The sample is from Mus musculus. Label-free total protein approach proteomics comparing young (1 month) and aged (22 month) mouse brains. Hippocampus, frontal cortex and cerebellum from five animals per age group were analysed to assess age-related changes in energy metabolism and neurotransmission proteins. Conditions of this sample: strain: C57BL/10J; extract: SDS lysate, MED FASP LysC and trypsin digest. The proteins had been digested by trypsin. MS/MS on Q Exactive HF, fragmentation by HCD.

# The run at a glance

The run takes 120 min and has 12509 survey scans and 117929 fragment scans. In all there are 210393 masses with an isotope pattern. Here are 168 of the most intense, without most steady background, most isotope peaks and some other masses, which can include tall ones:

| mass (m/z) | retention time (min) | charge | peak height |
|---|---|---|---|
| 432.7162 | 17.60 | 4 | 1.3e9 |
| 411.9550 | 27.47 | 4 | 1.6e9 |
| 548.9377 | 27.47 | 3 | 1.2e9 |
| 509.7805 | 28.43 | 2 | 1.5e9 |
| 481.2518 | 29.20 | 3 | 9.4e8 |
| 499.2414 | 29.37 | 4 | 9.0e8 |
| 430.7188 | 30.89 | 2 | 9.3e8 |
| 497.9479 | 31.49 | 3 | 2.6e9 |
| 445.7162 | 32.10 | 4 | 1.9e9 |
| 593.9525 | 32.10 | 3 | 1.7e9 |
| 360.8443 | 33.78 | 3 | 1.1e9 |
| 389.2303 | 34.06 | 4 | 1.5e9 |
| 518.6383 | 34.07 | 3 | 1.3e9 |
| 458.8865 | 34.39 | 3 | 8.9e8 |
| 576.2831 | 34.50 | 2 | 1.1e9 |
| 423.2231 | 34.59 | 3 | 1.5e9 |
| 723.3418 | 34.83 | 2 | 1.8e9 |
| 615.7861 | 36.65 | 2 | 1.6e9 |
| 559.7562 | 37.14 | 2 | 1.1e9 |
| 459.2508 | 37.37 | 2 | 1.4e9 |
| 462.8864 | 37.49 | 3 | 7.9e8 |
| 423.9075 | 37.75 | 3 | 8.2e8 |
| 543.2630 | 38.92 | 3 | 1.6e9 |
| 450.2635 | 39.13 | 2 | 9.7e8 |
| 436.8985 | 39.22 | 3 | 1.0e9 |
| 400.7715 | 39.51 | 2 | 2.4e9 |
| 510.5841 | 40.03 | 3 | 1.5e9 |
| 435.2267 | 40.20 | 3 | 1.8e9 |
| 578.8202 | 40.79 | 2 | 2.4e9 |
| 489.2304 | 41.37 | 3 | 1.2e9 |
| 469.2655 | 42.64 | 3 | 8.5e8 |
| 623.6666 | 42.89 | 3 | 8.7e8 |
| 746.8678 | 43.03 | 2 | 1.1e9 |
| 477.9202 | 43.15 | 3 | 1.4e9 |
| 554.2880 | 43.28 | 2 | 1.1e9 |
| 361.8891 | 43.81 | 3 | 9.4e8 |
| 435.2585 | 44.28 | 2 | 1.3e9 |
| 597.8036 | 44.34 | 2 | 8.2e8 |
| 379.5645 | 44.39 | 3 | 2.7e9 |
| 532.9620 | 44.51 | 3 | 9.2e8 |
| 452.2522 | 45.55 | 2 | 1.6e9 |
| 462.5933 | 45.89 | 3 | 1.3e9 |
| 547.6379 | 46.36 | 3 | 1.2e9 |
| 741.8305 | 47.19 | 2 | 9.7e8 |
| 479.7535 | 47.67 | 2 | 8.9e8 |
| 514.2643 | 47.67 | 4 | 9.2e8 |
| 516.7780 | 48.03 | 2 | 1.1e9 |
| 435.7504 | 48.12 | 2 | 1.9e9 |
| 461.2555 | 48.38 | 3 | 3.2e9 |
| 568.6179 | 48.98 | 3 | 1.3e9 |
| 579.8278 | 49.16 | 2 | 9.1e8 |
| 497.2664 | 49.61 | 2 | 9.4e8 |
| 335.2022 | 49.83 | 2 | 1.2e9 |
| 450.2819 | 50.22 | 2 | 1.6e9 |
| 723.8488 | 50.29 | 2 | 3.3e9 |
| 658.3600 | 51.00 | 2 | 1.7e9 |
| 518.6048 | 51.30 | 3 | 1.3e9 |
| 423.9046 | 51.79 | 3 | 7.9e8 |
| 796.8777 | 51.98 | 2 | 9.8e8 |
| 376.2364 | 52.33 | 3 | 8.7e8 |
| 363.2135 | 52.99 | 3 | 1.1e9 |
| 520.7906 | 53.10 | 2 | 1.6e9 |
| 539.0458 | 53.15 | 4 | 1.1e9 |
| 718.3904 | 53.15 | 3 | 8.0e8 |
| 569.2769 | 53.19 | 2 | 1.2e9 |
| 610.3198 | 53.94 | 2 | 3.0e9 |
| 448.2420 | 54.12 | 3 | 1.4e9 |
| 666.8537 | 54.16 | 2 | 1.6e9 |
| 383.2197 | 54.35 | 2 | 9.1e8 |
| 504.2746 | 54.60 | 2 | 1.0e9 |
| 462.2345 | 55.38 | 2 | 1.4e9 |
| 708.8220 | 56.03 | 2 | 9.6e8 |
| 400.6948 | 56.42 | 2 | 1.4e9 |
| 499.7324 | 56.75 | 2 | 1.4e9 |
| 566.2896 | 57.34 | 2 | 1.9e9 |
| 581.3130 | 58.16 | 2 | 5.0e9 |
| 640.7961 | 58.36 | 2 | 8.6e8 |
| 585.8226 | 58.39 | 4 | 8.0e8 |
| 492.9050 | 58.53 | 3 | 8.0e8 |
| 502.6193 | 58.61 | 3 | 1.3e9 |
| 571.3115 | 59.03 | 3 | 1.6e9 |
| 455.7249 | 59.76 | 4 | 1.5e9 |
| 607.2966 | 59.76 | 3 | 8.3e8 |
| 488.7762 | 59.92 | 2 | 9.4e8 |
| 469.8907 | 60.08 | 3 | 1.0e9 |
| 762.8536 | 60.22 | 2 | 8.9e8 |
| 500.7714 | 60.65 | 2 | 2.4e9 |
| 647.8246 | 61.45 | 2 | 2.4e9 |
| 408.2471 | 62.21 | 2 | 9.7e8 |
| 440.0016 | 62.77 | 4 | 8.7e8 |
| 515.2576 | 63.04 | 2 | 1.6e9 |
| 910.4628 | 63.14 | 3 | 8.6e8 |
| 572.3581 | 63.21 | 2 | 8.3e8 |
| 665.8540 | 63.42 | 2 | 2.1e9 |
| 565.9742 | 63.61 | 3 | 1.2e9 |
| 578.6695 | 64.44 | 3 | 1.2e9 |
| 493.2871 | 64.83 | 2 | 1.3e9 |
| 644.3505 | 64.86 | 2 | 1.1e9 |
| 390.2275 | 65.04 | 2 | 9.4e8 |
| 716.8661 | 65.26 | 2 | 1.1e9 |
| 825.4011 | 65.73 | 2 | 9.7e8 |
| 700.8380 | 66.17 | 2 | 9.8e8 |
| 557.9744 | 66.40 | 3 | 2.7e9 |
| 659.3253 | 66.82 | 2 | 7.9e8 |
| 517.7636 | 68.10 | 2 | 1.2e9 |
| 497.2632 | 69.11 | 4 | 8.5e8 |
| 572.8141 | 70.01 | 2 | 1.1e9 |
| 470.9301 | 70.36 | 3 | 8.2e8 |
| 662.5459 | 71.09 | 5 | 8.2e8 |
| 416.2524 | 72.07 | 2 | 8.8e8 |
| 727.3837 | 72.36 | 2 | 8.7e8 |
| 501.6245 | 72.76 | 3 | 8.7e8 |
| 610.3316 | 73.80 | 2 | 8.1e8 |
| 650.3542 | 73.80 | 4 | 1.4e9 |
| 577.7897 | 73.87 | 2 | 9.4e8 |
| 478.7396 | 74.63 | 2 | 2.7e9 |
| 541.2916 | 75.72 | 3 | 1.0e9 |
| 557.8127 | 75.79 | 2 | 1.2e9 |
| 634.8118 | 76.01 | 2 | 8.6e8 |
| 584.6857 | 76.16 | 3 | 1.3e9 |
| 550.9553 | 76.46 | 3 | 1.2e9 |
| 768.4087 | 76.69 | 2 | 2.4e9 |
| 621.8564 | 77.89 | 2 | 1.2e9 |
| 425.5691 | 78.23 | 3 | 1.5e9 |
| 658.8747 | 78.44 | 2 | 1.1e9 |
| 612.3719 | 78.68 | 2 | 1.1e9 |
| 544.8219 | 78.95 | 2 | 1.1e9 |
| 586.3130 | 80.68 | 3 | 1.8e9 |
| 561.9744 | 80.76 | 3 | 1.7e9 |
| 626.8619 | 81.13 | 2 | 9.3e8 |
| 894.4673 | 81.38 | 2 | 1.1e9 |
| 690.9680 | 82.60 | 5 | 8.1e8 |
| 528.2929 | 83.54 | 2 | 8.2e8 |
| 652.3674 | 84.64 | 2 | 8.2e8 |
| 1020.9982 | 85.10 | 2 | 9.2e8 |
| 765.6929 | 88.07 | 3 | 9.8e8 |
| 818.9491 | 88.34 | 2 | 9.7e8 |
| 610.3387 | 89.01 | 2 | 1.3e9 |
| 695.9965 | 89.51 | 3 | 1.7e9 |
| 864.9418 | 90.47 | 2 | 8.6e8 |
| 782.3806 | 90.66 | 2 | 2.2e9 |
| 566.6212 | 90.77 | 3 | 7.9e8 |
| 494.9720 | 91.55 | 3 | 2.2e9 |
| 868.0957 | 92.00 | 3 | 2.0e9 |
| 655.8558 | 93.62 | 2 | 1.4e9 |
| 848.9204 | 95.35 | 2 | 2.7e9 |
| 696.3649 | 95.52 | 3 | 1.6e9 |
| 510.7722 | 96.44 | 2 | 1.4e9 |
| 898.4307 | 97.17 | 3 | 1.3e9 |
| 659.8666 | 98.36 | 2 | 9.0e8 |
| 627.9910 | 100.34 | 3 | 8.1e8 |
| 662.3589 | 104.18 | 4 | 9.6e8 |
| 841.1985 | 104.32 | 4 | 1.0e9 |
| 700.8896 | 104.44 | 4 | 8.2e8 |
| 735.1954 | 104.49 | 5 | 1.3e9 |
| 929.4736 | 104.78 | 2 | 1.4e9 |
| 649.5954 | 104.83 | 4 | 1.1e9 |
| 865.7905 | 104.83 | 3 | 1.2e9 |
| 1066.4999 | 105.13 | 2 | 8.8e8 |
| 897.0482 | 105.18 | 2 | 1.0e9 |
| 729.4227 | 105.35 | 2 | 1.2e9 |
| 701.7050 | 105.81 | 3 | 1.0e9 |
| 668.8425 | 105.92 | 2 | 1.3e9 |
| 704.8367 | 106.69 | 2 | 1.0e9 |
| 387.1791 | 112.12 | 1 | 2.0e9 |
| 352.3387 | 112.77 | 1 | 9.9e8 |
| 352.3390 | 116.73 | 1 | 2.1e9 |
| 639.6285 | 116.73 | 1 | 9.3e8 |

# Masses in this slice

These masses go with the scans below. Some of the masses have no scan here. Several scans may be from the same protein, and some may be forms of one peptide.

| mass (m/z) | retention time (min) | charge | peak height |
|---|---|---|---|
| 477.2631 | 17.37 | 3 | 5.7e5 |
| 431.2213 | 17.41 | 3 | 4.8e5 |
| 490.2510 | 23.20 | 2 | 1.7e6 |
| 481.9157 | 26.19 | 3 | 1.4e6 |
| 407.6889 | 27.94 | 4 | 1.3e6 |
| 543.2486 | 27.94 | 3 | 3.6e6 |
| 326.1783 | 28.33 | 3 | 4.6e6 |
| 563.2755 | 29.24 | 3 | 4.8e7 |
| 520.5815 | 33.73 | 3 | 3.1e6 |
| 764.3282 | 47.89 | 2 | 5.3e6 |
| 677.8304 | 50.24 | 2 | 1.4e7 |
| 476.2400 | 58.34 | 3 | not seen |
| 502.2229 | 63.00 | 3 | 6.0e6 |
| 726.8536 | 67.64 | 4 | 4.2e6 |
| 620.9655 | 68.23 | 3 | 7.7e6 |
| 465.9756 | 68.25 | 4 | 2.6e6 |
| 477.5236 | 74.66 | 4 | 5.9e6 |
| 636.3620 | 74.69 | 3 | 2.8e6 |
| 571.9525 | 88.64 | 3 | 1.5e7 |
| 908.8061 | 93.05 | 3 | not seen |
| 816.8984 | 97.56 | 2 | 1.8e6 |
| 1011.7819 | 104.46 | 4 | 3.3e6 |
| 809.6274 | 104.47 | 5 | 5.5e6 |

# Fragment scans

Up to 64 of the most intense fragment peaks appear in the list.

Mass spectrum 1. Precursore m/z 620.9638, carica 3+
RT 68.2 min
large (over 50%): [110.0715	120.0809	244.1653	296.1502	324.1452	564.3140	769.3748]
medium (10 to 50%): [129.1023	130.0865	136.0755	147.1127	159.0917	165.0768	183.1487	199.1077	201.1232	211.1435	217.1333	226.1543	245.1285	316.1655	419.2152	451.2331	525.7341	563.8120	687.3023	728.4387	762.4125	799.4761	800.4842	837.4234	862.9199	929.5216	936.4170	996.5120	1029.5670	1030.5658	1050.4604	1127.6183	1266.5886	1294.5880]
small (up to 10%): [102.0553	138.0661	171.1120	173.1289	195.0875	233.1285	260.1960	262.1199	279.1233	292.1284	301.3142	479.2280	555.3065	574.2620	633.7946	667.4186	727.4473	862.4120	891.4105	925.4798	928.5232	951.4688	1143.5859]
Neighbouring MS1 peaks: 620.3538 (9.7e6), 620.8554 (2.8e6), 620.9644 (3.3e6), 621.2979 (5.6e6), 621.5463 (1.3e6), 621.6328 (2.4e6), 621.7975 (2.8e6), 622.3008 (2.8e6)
Fragment ions: y1 (147.11), y2 (244.17), y13++ (769.37), y14++ (862.41), b2 (324.15), b11++ (687.30), y1-H2O (129.10), y1-NH3 (130.09), y2-H2O (226.15), a2 (296.15), internal-PF-CO (217.13), internal-PF (245.13), internal-PYAF (479.23), immonium E (102.06), immonium H (110.07), immonium F (120.08), immonium Y (136.08), immonium W (159.09), y14++ iso1 (862.92)
Shortlist:
1. HWPYAFERGDNPFPK - 0.85
2. anything else - 0.15

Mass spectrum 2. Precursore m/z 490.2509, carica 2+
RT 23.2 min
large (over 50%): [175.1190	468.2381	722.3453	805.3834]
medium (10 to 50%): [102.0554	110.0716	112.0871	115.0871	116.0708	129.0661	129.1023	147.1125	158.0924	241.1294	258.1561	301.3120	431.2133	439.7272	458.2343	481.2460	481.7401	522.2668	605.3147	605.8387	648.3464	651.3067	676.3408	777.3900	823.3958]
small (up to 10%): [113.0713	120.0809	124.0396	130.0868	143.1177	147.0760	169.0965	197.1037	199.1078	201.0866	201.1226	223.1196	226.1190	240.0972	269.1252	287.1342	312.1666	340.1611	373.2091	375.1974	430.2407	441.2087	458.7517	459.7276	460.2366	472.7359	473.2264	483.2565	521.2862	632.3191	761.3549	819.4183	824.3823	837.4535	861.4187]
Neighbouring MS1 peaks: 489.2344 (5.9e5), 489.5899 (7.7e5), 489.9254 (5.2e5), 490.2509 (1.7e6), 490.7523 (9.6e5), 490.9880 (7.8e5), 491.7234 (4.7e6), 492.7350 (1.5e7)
Fragment ions: y1 (175.12), y3 (375.20), y4 (522.27), y5 (651.31), y6 (722.35), y7++ (439.73), b2 (258.16), b4 (458.23), b6 (676.34), b7 (805.38), y1-NH3 (158.09), y2-NH3 (287.13), y7-NH3 (861.42), y7-NH3++ (431.21), b2-NH3 (241.13), b3-NH3 (312.17), b4-NH3 (441.21), a4 (430.24), a6 (648.35), a7 (777.39), precursor-H2O++ (481.25), precursor-NH3++ (481.74), internal-AE (201.09), immonium E (102.06), immonium R-NH3 (112.09), immonium F (120.08)
Shortlist:
1. TRAEFAER - 0.99

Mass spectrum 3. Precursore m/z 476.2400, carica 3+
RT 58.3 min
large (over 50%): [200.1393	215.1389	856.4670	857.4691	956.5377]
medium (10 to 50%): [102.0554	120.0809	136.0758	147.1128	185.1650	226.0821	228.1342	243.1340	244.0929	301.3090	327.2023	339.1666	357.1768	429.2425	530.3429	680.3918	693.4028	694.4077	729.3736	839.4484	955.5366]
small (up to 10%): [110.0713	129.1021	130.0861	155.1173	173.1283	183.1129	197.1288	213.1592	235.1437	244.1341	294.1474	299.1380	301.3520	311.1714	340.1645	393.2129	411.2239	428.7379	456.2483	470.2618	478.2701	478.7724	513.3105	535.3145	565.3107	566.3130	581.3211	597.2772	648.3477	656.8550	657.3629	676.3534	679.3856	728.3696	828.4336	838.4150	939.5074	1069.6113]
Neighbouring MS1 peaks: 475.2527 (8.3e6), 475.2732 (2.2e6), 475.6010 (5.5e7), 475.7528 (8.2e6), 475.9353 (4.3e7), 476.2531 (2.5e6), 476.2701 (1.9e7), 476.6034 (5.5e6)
Fragment ions: no assignments
Shortlist: no peptide assigned
Some peaks fit a peptide that may have been co-isolated: LENLVYYNRLK (3+), giving y1 (147.11), b2 (243.13), b3 (357.18), b4 (470.26), y4 (530.34), y5 (693.40), y6 (856.47), y7 (955.54)

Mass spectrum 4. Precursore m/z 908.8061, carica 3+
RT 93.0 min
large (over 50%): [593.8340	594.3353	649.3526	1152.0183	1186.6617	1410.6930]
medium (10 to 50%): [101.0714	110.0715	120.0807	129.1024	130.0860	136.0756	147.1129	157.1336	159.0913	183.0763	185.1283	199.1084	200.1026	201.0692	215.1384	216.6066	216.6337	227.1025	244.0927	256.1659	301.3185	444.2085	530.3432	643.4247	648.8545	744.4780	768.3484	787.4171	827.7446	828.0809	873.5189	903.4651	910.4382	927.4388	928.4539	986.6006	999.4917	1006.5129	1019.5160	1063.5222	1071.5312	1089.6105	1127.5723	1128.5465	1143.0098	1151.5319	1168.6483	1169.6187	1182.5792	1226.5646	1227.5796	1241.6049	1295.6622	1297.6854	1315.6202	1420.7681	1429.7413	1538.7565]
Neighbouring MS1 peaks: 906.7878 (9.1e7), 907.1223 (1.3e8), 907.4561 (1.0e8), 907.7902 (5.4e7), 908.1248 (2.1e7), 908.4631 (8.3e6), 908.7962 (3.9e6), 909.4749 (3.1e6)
Fragment ions: no assignments
Shortlist: not identified

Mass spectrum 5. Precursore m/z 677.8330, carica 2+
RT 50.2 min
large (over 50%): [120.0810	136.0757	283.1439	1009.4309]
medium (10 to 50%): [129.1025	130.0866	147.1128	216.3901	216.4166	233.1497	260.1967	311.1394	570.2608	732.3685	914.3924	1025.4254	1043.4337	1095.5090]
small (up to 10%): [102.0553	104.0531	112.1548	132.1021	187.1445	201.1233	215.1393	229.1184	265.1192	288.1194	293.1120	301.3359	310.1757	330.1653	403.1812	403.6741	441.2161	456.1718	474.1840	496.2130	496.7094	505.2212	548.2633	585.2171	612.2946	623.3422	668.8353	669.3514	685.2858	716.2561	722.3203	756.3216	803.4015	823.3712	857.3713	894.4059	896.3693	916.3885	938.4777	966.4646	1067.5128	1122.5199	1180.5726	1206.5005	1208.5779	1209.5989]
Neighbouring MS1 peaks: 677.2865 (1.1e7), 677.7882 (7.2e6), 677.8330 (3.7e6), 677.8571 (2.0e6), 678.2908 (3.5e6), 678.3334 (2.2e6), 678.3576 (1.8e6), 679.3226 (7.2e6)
Fragment ions: y1 (132.10), y2 (233.15), b6 (722.32), b7 (823.37), b8 (894.41), b9 (1009.43), b9++ (505.22), b10 (1122.52), y2-H2O (215.14), b7-H2O++ (403.18), b7-NH3++ (403.67), b9-H2O++ (496.21), b9-NH3++ (496.71), precursor-H2O++ (668.84), internal-TAD (288.12), internal-DIT (330.17), immonium Y (136.08)
Shortlist:
1. YRNSSNTADITI - 0.99
Looks chimeric with: FYEGTADEMYK (2+), giving y1 (147.11), y2 (310.18), b2 (311.14), y3 (441.22), y4 (570.26), y5 (685.29), y6 (756.32), y7 (857.37), y8 (914.39), y9 (1043.43), y10 (1206.50)

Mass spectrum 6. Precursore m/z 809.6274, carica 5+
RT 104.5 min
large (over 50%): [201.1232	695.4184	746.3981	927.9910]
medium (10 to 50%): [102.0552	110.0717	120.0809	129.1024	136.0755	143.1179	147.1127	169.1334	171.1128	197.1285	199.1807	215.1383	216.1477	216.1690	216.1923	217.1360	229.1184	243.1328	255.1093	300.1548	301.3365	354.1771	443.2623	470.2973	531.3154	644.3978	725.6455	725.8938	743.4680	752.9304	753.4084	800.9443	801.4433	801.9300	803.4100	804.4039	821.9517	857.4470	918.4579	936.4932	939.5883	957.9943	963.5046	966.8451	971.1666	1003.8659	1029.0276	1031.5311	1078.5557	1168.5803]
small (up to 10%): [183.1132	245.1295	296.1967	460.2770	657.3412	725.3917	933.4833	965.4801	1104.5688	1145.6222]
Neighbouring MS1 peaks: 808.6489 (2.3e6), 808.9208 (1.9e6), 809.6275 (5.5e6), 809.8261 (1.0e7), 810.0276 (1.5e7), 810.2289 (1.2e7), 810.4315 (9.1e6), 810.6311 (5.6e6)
Fragment ions: y1 (147.11), y4 (460.28), y5 (531.32), y6 (644.40), y7 (743.47), y9 (939.59), y9++ (470.30), b2 (171.11), b3 (300.15), b9 (918.46), b10 (1031.53), y1-H2O (129.10), b18-NH3++ (965.48), a2 (143.12), internal-PVV (296.20), immonium E (102.06), immonium H (110.07), immonium Y (136.08)
Shortlist:
1. GLEVTAYSPLGSSDRAWRHPDEPVLLEEPVVLALAEK - 0.90

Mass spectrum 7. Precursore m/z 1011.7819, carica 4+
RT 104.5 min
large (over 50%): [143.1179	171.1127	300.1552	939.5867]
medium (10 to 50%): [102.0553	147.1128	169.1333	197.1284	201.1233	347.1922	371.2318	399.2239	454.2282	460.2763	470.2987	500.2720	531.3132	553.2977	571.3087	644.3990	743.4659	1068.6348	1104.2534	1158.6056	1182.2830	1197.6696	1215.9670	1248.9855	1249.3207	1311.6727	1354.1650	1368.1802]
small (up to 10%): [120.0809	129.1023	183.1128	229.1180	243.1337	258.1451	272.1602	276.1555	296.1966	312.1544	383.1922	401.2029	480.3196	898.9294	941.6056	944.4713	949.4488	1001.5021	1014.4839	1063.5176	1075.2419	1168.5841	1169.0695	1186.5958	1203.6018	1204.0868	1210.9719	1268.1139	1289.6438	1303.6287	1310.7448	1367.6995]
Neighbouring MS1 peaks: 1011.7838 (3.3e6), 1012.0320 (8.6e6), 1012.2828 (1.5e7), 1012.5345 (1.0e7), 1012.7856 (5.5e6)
The same neutral mass as scan 6, at another charge and at about the same time. Recurring here: scan 6's b3, y1, y4, y5, y6, y7, y9 and y9++.
Fragment ions: y1 (147.11), y2 (276.16), y3 (347.19), y4 (460.28), y5 (531.31), y6 (644.40), y7 (743.47), y9 (939.59), y9++ (470.30), y10 (1068.63), y11 (1197.67), y12 (1310.74), y29+++ (1075.24), y30+++ (1104.25), y31+++ (1158.61), y32+++ (1182.28), y33+++ (1215.97), y34+++ (1248.99), b2 (171.11), b3 (300.16), b4 (399.22), b5 (500.27), b6 (571.31), y1-H2O (129.10), y2-H2O (258.15), b6-H2O (553.30), a2 (143.12), a3 (272.16), a4 (371.23), internal-PV-CO (169.13), internal-VT-H2O (183.11), internal-PV (197.13), internal-VT (201.12), internal-EV (229.12), internal-LE (243.13), internal-PVV (296.20), internal-EVTA (401.20), internal-PVVLA (480.32), immonium E (102.06), y34+++ iso1 (1249.32)
Shortlist:
1. GLEVTAYSPLGSSDRAWRHPDEPVLLEEPVVLALAEK - 0.99

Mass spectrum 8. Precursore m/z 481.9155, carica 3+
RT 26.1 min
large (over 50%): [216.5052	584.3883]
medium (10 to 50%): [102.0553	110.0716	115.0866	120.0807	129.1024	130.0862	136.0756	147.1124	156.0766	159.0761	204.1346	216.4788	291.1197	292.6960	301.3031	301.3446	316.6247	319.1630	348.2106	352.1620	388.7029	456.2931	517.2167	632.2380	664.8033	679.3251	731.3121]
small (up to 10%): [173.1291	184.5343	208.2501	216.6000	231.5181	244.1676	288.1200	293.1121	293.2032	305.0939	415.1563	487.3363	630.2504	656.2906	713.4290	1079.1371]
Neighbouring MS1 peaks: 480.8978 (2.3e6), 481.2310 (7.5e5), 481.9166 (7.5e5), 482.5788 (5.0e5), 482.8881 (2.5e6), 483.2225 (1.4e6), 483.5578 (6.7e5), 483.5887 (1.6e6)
Fragment ions: y1 (147.11), y4 (487.34), y4++ (244.17), y5 (584.39), y5++ (292.70), y6 (713.43), b2 (291.12), b4 (517.22), b5 (632.24), b5++ (316.62), b6 (731.31), y1-H2O (129.10), y1-NH3 (130.09), y6-H2O++ (348.21), immonium E (102.06), immonium H (110.07)
Shortlist:
1. HH[+15.9949]PEDVEPALRK - 0.40
2. H[+15.9949]HPEDVEPALRK - 0.30
3. anything else - 0.30
Positional isomers that this scan does not fully resolve.

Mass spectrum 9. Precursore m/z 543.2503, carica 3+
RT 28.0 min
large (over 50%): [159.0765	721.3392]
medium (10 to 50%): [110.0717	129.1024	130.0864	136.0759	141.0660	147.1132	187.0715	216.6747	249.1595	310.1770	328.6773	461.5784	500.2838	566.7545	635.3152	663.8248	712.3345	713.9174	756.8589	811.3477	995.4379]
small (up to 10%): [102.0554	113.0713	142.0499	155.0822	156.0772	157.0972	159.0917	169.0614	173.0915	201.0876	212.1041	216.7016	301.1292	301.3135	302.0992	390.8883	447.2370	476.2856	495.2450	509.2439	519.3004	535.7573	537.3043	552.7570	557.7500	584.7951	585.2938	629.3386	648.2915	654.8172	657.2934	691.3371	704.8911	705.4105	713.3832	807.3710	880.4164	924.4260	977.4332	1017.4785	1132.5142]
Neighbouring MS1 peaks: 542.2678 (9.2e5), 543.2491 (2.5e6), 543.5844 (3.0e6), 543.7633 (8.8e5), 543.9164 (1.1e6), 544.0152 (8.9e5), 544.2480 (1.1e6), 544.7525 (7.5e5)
Fragment ions: y1 (147.11), y2 (310.18), y3 (447.24), y5 (635.32), y9++ (584.80), y11++ (663.82), y12++ (721.34), y13++ (756.86), b2 (187.07), b3 (302.10), y1-H2O (129.10), y1-NH3 (130.09), y11-H2O++ (654.82), y12-H2O++ (712.33), b2-H2O (169.06), a2 (159.08), internal-HY (301.13), immonium H (110.07), immonium Y (136.08), y9++ iso1 (585.29)
Shortlist:
1. N[+0.9840]ADGTVRYDSTHYK - 0.99

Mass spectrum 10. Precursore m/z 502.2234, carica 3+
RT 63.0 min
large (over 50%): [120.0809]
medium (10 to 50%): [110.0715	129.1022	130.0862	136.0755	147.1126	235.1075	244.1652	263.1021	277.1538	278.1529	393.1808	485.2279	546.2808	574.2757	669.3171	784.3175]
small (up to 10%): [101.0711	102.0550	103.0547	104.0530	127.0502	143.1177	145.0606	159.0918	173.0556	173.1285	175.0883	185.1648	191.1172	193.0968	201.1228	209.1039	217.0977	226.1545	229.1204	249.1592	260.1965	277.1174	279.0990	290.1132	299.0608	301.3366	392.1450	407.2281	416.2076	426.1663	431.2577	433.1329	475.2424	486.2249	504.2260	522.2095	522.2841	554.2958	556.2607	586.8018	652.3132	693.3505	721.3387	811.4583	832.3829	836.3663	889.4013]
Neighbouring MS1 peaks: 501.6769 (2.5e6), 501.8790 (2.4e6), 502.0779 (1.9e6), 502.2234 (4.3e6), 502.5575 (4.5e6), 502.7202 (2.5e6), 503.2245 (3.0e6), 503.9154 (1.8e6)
Fragment ions: no assignments
Shortlist: no confident match

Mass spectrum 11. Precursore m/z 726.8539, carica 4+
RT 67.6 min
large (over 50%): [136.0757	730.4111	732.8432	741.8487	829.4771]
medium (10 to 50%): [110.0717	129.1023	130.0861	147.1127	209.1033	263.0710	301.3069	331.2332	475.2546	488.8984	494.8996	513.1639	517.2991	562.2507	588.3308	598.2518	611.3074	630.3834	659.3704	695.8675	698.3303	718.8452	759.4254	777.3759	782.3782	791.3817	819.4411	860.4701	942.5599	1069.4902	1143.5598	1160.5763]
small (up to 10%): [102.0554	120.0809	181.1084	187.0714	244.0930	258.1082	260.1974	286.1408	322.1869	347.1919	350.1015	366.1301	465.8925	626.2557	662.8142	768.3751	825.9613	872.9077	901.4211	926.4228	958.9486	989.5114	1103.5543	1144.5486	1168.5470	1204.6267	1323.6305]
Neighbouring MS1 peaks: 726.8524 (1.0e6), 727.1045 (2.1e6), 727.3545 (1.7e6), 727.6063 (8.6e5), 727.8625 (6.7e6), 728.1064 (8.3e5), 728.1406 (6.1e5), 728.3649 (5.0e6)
Fragment ions: y1 (147.11), y2 (260.20), y3 (331.23), y5 (517.30), y6 (630.38), y7 (759.43), y8 (860.47), y9 (989.51), y10 (1103.55), y11 (1160.58), y12 (1323.63), b2 (209.10), b3 (322.19), b11++ (611.31), b12++ (662.81), b13++ (698.33), b13+++ (465.89), b14++ (741.85), b14+++ (494.90), b15++ (791.38), b16++ (872.91), b17++ (901.42), y1-H2O (129.10), y1-NH3 (130.09), y11-NH3 (1143.56), b14-H2O++ (732.84), b15-H2O++ (782.38), a2 (181.11), internal-GE (187.07), internal-NE (244.09), internal-GEA (258.11), immonium E (102.06), immonium H (110.07), immonium Y (136.08)
Shortlist:
1. HALSAGYRHIDCASVYGNETEIGEALK - 0.99

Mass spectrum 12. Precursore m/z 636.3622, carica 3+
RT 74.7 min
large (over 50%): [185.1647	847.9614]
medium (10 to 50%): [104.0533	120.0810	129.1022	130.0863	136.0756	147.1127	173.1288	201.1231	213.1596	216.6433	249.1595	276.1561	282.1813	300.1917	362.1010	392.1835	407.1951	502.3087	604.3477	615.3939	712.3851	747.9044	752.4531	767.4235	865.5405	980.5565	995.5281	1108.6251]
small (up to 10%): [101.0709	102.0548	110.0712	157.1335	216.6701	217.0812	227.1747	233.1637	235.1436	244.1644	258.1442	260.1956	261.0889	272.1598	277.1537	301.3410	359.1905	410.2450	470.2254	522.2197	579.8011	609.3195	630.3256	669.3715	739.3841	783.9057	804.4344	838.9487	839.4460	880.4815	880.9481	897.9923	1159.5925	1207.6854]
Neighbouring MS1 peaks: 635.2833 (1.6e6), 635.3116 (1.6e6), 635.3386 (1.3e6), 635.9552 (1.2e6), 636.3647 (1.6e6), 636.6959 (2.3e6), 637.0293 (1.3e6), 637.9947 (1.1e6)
Fragment ions: y1 (147.11), y4 (502.31), y5 (615.39), y6 (752.45), y7 (865.54), y8 (980.56), y9 (1108.63), y10 (1207.69), y10++ (604.35), y12++ (712.39), y13++ (747.90), y15++ (847.96), b2 (213.16), b3 (300.19), y1-H2O (129.10), y1-NH3 (130.09), y13-NH3++ (739.38), y15-H2O++ (838.95), y15-NH3++ (839.45), b3-H2O (282.18), a2 (185.16), internal-SL-CO (173.13), internal-SL (201.12), internal-SE (217.08), internal-SLA (272.16), internal-SLAS (359.19), immonium Q (101.07), immonium E (102.05), immonium H (110.07)
Shortlist:
1. LVSLASEVQDLHLAQRK - 0.99

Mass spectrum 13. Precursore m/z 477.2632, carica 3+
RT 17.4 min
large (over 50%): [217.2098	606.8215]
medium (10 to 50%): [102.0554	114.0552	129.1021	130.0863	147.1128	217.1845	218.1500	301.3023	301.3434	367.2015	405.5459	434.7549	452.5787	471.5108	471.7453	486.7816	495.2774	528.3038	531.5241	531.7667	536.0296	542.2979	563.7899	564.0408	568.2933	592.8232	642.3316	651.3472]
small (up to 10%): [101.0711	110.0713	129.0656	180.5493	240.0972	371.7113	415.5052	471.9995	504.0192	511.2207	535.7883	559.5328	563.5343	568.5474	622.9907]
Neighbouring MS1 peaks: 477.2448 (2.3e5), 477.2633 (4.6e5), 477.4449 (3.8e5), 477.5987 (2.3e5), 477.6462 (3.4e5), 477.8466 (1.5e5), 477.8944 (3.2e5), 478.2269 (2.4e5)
Fragment ions: no assignments
Shortlist: no confident match

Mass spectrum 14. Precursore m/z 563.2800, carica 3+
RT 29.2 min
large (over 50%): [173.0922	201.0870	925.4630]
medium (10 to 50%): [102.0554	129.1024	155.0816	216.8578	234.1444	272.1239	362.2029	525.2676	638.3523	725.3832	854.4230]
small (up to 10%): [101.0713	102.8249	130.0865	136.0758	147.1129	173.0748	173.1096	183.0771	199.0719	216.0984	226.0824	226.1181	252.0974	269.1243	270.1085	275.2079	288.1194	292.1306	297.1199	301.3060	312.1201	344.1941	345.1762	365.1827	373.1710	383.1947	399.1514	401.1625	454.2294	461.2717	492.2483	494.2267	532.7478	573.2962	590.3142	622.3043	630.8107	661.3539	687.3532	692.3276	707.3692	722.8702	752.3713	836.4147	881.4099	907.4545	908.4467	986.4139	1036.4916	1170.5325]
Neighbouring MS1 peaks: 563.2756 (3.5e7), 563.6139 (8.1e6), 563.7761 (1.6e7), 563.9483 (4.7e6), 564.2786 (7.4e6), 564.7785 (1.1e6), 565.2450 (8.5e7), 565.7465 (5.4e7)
Fragment ions: y1 (147.11), y2 (275.21), y4 (461.27), y5 (590.31), y6 (661.35), y10++ (573.30), y11++ (630.81), y12++ (687.35), y13++ (722.87), y1-H2O (129.10), y1-NH3 (130.09), y11-NH3++ (622.30), b2-H2O (226.08), b3-H2O (297.12), b7-H2O (752.37), b8-H2O (881.41), a1 (102.06), a2 (216.10), immonium Q (101.07)
Shortlist:
1. ENAIDRAEQAEADKK - 0.50
2. ENALDRAEQAEADKK - 0.50
I/L variants: identical fragment masses.

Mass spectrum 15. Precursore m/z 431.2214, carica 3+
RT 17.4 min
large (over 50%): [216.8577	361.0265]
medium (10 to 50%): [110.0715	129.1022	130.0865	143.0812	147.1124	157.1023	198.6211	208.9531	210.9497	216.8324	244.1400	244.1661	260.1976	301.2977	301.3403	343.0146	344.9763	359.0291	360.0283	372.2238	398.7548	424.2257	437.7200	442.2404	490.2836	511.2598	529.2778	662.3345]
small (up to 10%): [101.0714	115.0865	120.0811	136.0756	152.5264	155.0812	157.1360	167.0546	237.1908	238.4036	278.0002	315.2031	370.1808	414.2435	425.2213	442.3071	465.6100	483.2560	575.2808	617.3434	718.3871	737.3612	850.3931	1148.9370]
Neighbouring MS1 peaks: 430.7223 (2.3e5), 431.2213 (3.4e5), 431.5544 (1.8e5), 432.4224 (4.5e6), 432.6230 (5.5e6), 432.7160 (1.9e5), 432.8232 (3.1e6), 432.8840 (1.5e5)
Fragment ions: y1 (147.11), y2 (260.20), y4 (490.28), y6 (662.33), b2 (244.14), b4 (442.24), y1-H2O (129.10), y1-NH3 (130.09), b4-H2O (424.23), b5-H2O (511.26), a4 (414.24), precursor-H2O+++ (425.22)
Shortlist:
1. RSPTSTGDTELK - 0.99

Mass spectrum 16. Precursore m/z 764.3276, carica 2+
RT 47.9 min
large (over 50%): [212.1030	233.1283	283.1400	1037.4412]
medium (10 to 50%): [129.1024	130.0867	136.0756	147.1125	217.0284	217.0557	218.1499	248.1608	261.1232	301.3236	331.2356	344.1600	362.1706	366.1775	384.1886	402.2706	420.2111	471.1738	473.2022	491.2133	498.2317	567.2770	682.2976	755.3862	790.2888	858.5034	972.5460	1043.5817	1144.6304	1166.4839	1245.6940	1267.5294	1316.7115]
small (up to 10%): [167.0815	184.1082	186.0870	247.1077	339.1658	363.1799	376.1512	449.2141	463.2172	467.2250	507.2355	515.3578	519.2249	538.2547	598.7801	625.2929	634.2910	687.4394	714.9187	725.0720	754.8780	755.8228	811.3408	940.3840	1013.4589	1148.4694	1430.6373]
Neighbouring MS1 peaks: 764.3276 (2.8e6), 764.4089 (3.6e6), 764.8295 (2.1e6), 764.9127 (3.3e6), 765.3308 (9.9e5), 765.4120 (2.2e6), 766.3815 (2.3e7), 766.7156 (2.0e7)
Fragment ions: y1 (147.11), y2 (248.16), y4 (420.21), y5 (567.28), y6 (682.30), y7 (811.34), y8 (940.38), y9 (1037.44), y9++ (519.22), y10 (1166.48), y11 (1267.53), b2 (261.12), b3 (362.17), b4 (491.21), y1-H2O (129.10), y1-NH3 (130.09), y10-H2O (1148.47), b3-H2O (344.16), b4-H2O (473.20), a2 (233.13), a4 (463.22), internal-PEED (471.17), immonium Y (136.08)
Shortlist:
1. PYTEPEEDFGDTK - 0.99

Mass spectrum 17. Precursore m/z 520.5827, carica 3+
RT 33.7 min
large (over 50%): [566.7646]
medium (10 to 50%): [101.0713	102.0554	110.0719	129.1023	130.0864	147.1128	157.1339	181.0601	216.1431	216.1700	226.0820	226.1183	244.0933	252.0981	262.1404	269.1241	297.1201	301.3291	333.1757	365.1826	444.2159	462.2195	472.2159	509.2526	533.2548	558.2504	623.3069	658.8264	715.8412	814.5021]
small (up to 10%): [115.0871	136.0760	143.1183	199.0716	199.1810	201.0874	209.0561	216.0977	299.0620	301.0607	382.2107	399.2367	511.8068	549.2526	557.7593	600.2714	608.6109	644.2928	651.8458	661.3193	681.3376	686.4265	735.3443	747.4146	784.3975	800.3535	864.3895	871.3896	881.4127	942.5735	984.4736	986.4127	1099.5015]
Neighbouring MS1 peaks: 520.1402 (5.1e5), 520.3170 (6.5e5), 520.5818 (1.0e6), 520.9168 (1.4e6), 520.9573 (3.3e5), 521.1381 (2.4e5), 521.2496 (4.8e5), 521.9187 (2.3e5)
Fragment ions: y1 (147.11), y2 (262.14), y3 (333.18), y4 (462.22), y5 (533.25), y6 (661.32), y9++ (509.25), y10++ (566.76), y11++ (623.31), y12++ (658.83), y13++ (715.84), b2 (244.09), y1-H2O (129.10), y1-NH3 (130.09), y6-NH3 (644.29), y10-H2O++ (557.76), y10-NH3++ (558.25), b2-H2O (226.08), b3-H2O (297.12), b6-H2O (681.34), b8-H2O (881.41), a1 (102.06), a2 (216.10), internal-AE (201.09), internal-DRAE (472.22), immonium Q (101.07)
Shortlist:
1. ENAIDRAEQAEADK - 0.50
2. ENALDRAEQAEADK - 0.50
I/L variants: identical fragment masses.

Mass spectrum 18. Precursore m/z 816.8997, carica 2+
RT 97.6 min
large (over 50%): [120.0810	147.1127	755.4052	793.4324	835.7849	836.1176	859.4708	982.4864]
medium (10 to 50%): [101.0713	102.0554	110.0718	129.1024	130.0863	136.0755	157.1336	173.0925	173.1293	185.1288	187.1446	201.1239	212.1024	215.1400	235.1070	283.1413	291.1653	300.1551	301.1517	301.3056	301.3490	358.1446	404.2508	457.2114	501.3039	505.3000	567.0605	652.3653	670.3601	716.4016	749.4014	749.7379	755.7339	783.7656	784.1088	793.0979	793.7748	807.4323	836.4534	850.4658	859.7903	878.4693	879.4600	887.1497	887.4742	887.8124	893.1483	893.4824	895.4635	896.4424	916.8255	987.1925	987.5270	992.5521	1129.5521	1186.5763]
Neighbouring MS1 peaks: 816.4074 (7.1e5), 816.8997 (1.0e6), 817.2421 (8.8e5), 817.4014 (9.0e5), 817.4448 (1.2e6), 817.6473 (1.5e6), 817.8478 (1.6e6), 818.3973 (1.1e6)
Fragment ions: y1 (147.11), y3 (291.17), y4 (404.25), y5 (505.30), y6 (652.37), y9 (982.49), y10 (1129.55), y11 (1186.58), b2 (185.13), b3 (300.16), y1-H2O (129.10), y1-NH3 (130.09), a2 (157.13), immonium E (102.06), immonium F (120.08)
Shortlist:
1. IADFGFSNEFTLGSK - 0.99

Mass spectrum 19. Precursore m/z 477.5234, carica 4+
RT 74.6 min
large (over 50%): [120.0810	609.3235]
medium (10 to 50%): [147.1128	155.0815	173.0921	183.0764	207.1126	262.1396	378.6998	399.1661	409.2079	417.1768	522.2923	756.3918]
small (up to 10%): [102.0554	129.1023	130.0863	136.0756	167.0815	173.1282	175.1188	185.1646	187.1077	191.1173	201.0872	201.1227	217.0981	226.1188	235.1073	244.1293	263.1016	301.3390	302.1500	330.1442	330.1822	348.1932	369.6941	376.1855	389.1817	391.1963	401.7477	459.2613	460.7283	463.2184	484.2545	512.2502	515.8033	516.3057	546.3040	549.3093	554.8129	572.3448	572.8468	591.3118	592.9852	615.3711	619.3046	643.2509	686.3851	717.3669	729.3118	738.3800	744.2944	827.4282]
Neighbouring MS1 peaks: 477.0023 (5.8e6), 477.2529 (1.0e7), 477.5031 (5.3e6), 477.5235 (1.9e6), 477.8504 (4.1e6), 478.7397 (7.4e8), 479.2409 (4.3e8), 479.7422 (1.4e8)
Fragment ions: y1 (147.11), y9++ (554.81), y1-H2O (129.10), y1-NH3 (130.09), y9-NH3++ (546.30), a2 (185.16), immonium E (102.06)
Shortlist:
1. LVSLASEVQDLHLAQRK - 0.60
2. anything else - 0.40

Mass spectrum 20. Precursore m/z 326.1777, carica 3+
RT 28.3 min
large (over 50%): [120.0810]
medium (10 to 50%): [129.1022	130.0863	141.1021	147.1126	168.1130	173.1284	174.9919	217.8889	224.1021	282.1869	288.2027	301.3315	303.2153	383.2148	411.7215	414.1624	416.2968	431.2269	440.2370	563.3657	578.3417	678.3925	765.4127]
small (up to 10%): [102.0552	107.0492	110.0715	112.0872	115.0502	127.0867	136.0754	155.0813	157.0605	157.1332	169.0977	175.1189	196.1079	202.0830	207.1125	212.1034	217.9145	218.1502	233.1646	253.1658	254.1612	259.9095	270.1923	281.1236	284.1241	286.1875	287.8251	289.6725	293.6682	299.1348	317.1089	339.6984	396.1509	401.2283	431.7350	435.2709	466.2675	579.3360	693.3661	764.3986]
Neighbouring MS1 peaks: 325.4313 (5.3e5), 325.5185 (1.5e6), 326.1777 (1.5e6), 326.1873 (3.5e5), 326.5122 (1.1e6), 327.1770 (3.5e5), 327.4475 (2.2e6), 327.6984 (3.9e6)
Fragment ions: y1 (147.11), y2 (303.22), y3 (416.30), y4 (563.37), y4++ (282.19), y5 (678.39), y5++ (339.70), y6++ (383.21), y7++ (411.72), y8++ (440.24), b2 (155.08), b3 (212.10), b4 (299.13), b5 (414.16), y1-H2O (129.10), y1-NH3 (130.09), y2-NH3 (286.19), y8-H2O++ (431.23), b4-H2O (281.12), b5-H2O (396.15), a2 (127.09), internal-GG (115.05), internal-GGS (202.08), internal-LR (270.19), internal-GGSD (317.11), immonium R-NH3 (112.09), immonium F (120.08)
Shortlist:
1. PGGSDFLRK - 0.90
2. NPSVFTPSK - 0.05
The evidence is split between these peptides.

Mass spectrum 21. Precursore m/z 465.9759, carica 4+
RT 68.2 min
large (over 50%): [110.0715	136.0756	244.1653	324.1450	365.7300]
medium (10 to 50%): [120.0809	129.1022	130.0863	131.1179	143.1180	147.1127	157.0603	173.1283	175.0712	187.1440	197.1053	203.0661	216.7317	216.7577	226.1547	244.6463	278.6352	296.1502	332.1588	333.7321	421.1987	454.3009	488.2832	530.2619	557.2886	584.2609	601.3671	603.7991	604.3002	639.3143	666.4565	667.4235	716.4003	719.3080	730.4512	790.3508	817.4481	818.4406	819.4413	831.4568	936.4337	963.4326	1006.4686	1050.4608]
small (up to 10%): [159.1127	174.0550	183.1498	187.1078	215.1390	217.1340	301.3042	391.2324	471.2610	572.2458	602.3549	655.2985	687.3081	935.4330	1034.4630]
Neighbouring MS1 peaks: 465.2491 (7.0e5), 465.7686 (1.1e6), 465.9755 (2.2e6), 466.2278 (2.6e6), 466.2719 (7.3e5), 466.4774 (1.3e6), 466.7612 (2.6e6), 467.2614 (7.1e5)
Same neutral mass as scan 1, at another charge and at about the same time. The peaks in common include that scan's b2, b11++, y1 and y2.
Fragment ions: y1 (147.11), y2 (244.17), y3 (391.23), y4 (488.28), y4++ (244.65), y9++ (530.26), y10++ (603.80), y11++ (639.31), b2 (324.15), b3 (421.20), b4 (584.26), b5 (655.30), b11++ (687.31), y1-H2O (129.10), y1-NH3 (130.09), y2-H2O (226.15), y4-NH3 (471.26), a2 (296.15), internal-PYA (332.16), immonium H (110.07), immonium F (120.08), immonium Y (136.08), y10++ iso1 (604.30)
Shortlist:
1. HWPYAFERGDNPFPK - 0.99

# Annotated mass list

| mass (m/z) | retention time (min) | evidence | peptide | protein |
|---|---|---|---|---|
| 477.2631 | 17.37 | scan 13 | unknown | - |
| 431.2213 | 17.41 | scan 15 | RSPTSTGDTELK | Mark4 |
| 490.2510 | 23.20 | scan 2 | TRAEFAER | Tpm1 (or a close relative) |
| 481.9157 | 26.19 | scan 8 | HH[+15.9949]PEDVEPALRK (only a guess) | Akr1a1, if the peptide is right |
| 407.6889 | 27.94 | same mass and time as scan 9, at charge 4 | N[+0.9840]ADGTVRYDSTHYK | Akr1a1 |
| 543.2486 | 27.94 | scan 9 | N[+0.9840]ADGTVRYDSTHYK | Akr1a1 |
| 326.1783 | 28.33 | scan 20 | PGGSDFLRK | - |
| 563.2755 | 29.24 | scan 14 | ENAIDRAEQAEADKK (I or L uncertain) | Tpm1 (or a close relative) |
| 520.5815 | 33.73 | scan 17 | ENAIDRAEQAEADK (I or L uncertain) | Tpm1 (or a close relative) |
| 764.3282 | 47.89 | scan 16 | PYTEPEEDFGDTK | Mark4 |
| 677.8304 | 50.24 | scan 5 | YRNSSNTADITI | Tmem30a |
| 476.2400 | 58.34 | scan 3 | unknown | - |
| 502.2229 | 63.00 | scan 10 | unknown | - |
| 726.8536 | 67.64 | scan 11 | HALSAGYRHIDCASVYGNETEIGEALK | Akr1a1 |
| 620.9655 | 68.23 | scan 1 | HWPYAFERGDNPFPK | Akr1a1 |
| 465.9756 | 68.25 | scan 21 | HWPYAFERGDNPFPK | Akr1a1 |
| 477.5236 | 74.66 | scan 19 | LVSLASEVQDLHLAQRK (uncertain) | Mboat7, if the peptide is right |
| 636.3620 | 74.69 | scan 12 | LVSLASEVQDLHLAQRK | Mboat7 |
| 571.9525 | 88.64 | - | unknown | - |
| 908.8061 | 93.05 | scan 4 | unknown | - |
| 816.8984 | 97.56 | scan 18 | IADFGFSNEFTLGSK | Mark4 |
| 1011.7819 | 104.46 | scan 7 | GLEVTAYSPLGSSDRAWRHPDEPVLLEEPVVLALAEK | Akr1a1 |
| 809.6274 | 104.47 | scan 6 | GLEVTAYSPLGSSDRAWRHPDEPVLLEEPVVLALAEK | Akr1a1 |

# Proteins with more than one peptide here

- Scans 1, 6, 7, 9, 11 and 21: 4 peptides of Aldo-keto reductase family 1 member A1 (Akr1a1, Q9JII6). These scans cover residues 35-61, 113-141 and 204-240 of its 325 residues. Scan 8 may belong here too.
- Scans 2, 14 and 17: 3 peptides of Tropomyosin alpha-1 chain (Tpm1, P58771). These scans cover residues 16-30 and 237-244 of its 284 residues. Each could also come from a close relative.
- Scans 15, 16 and 18: 3 peptides of MAP/microtubule affinity-regulating kinase 4 (Mark4, Q8CIP4). These scans cover residues 197-211, 321-333 and 437-448 of its 752 residues.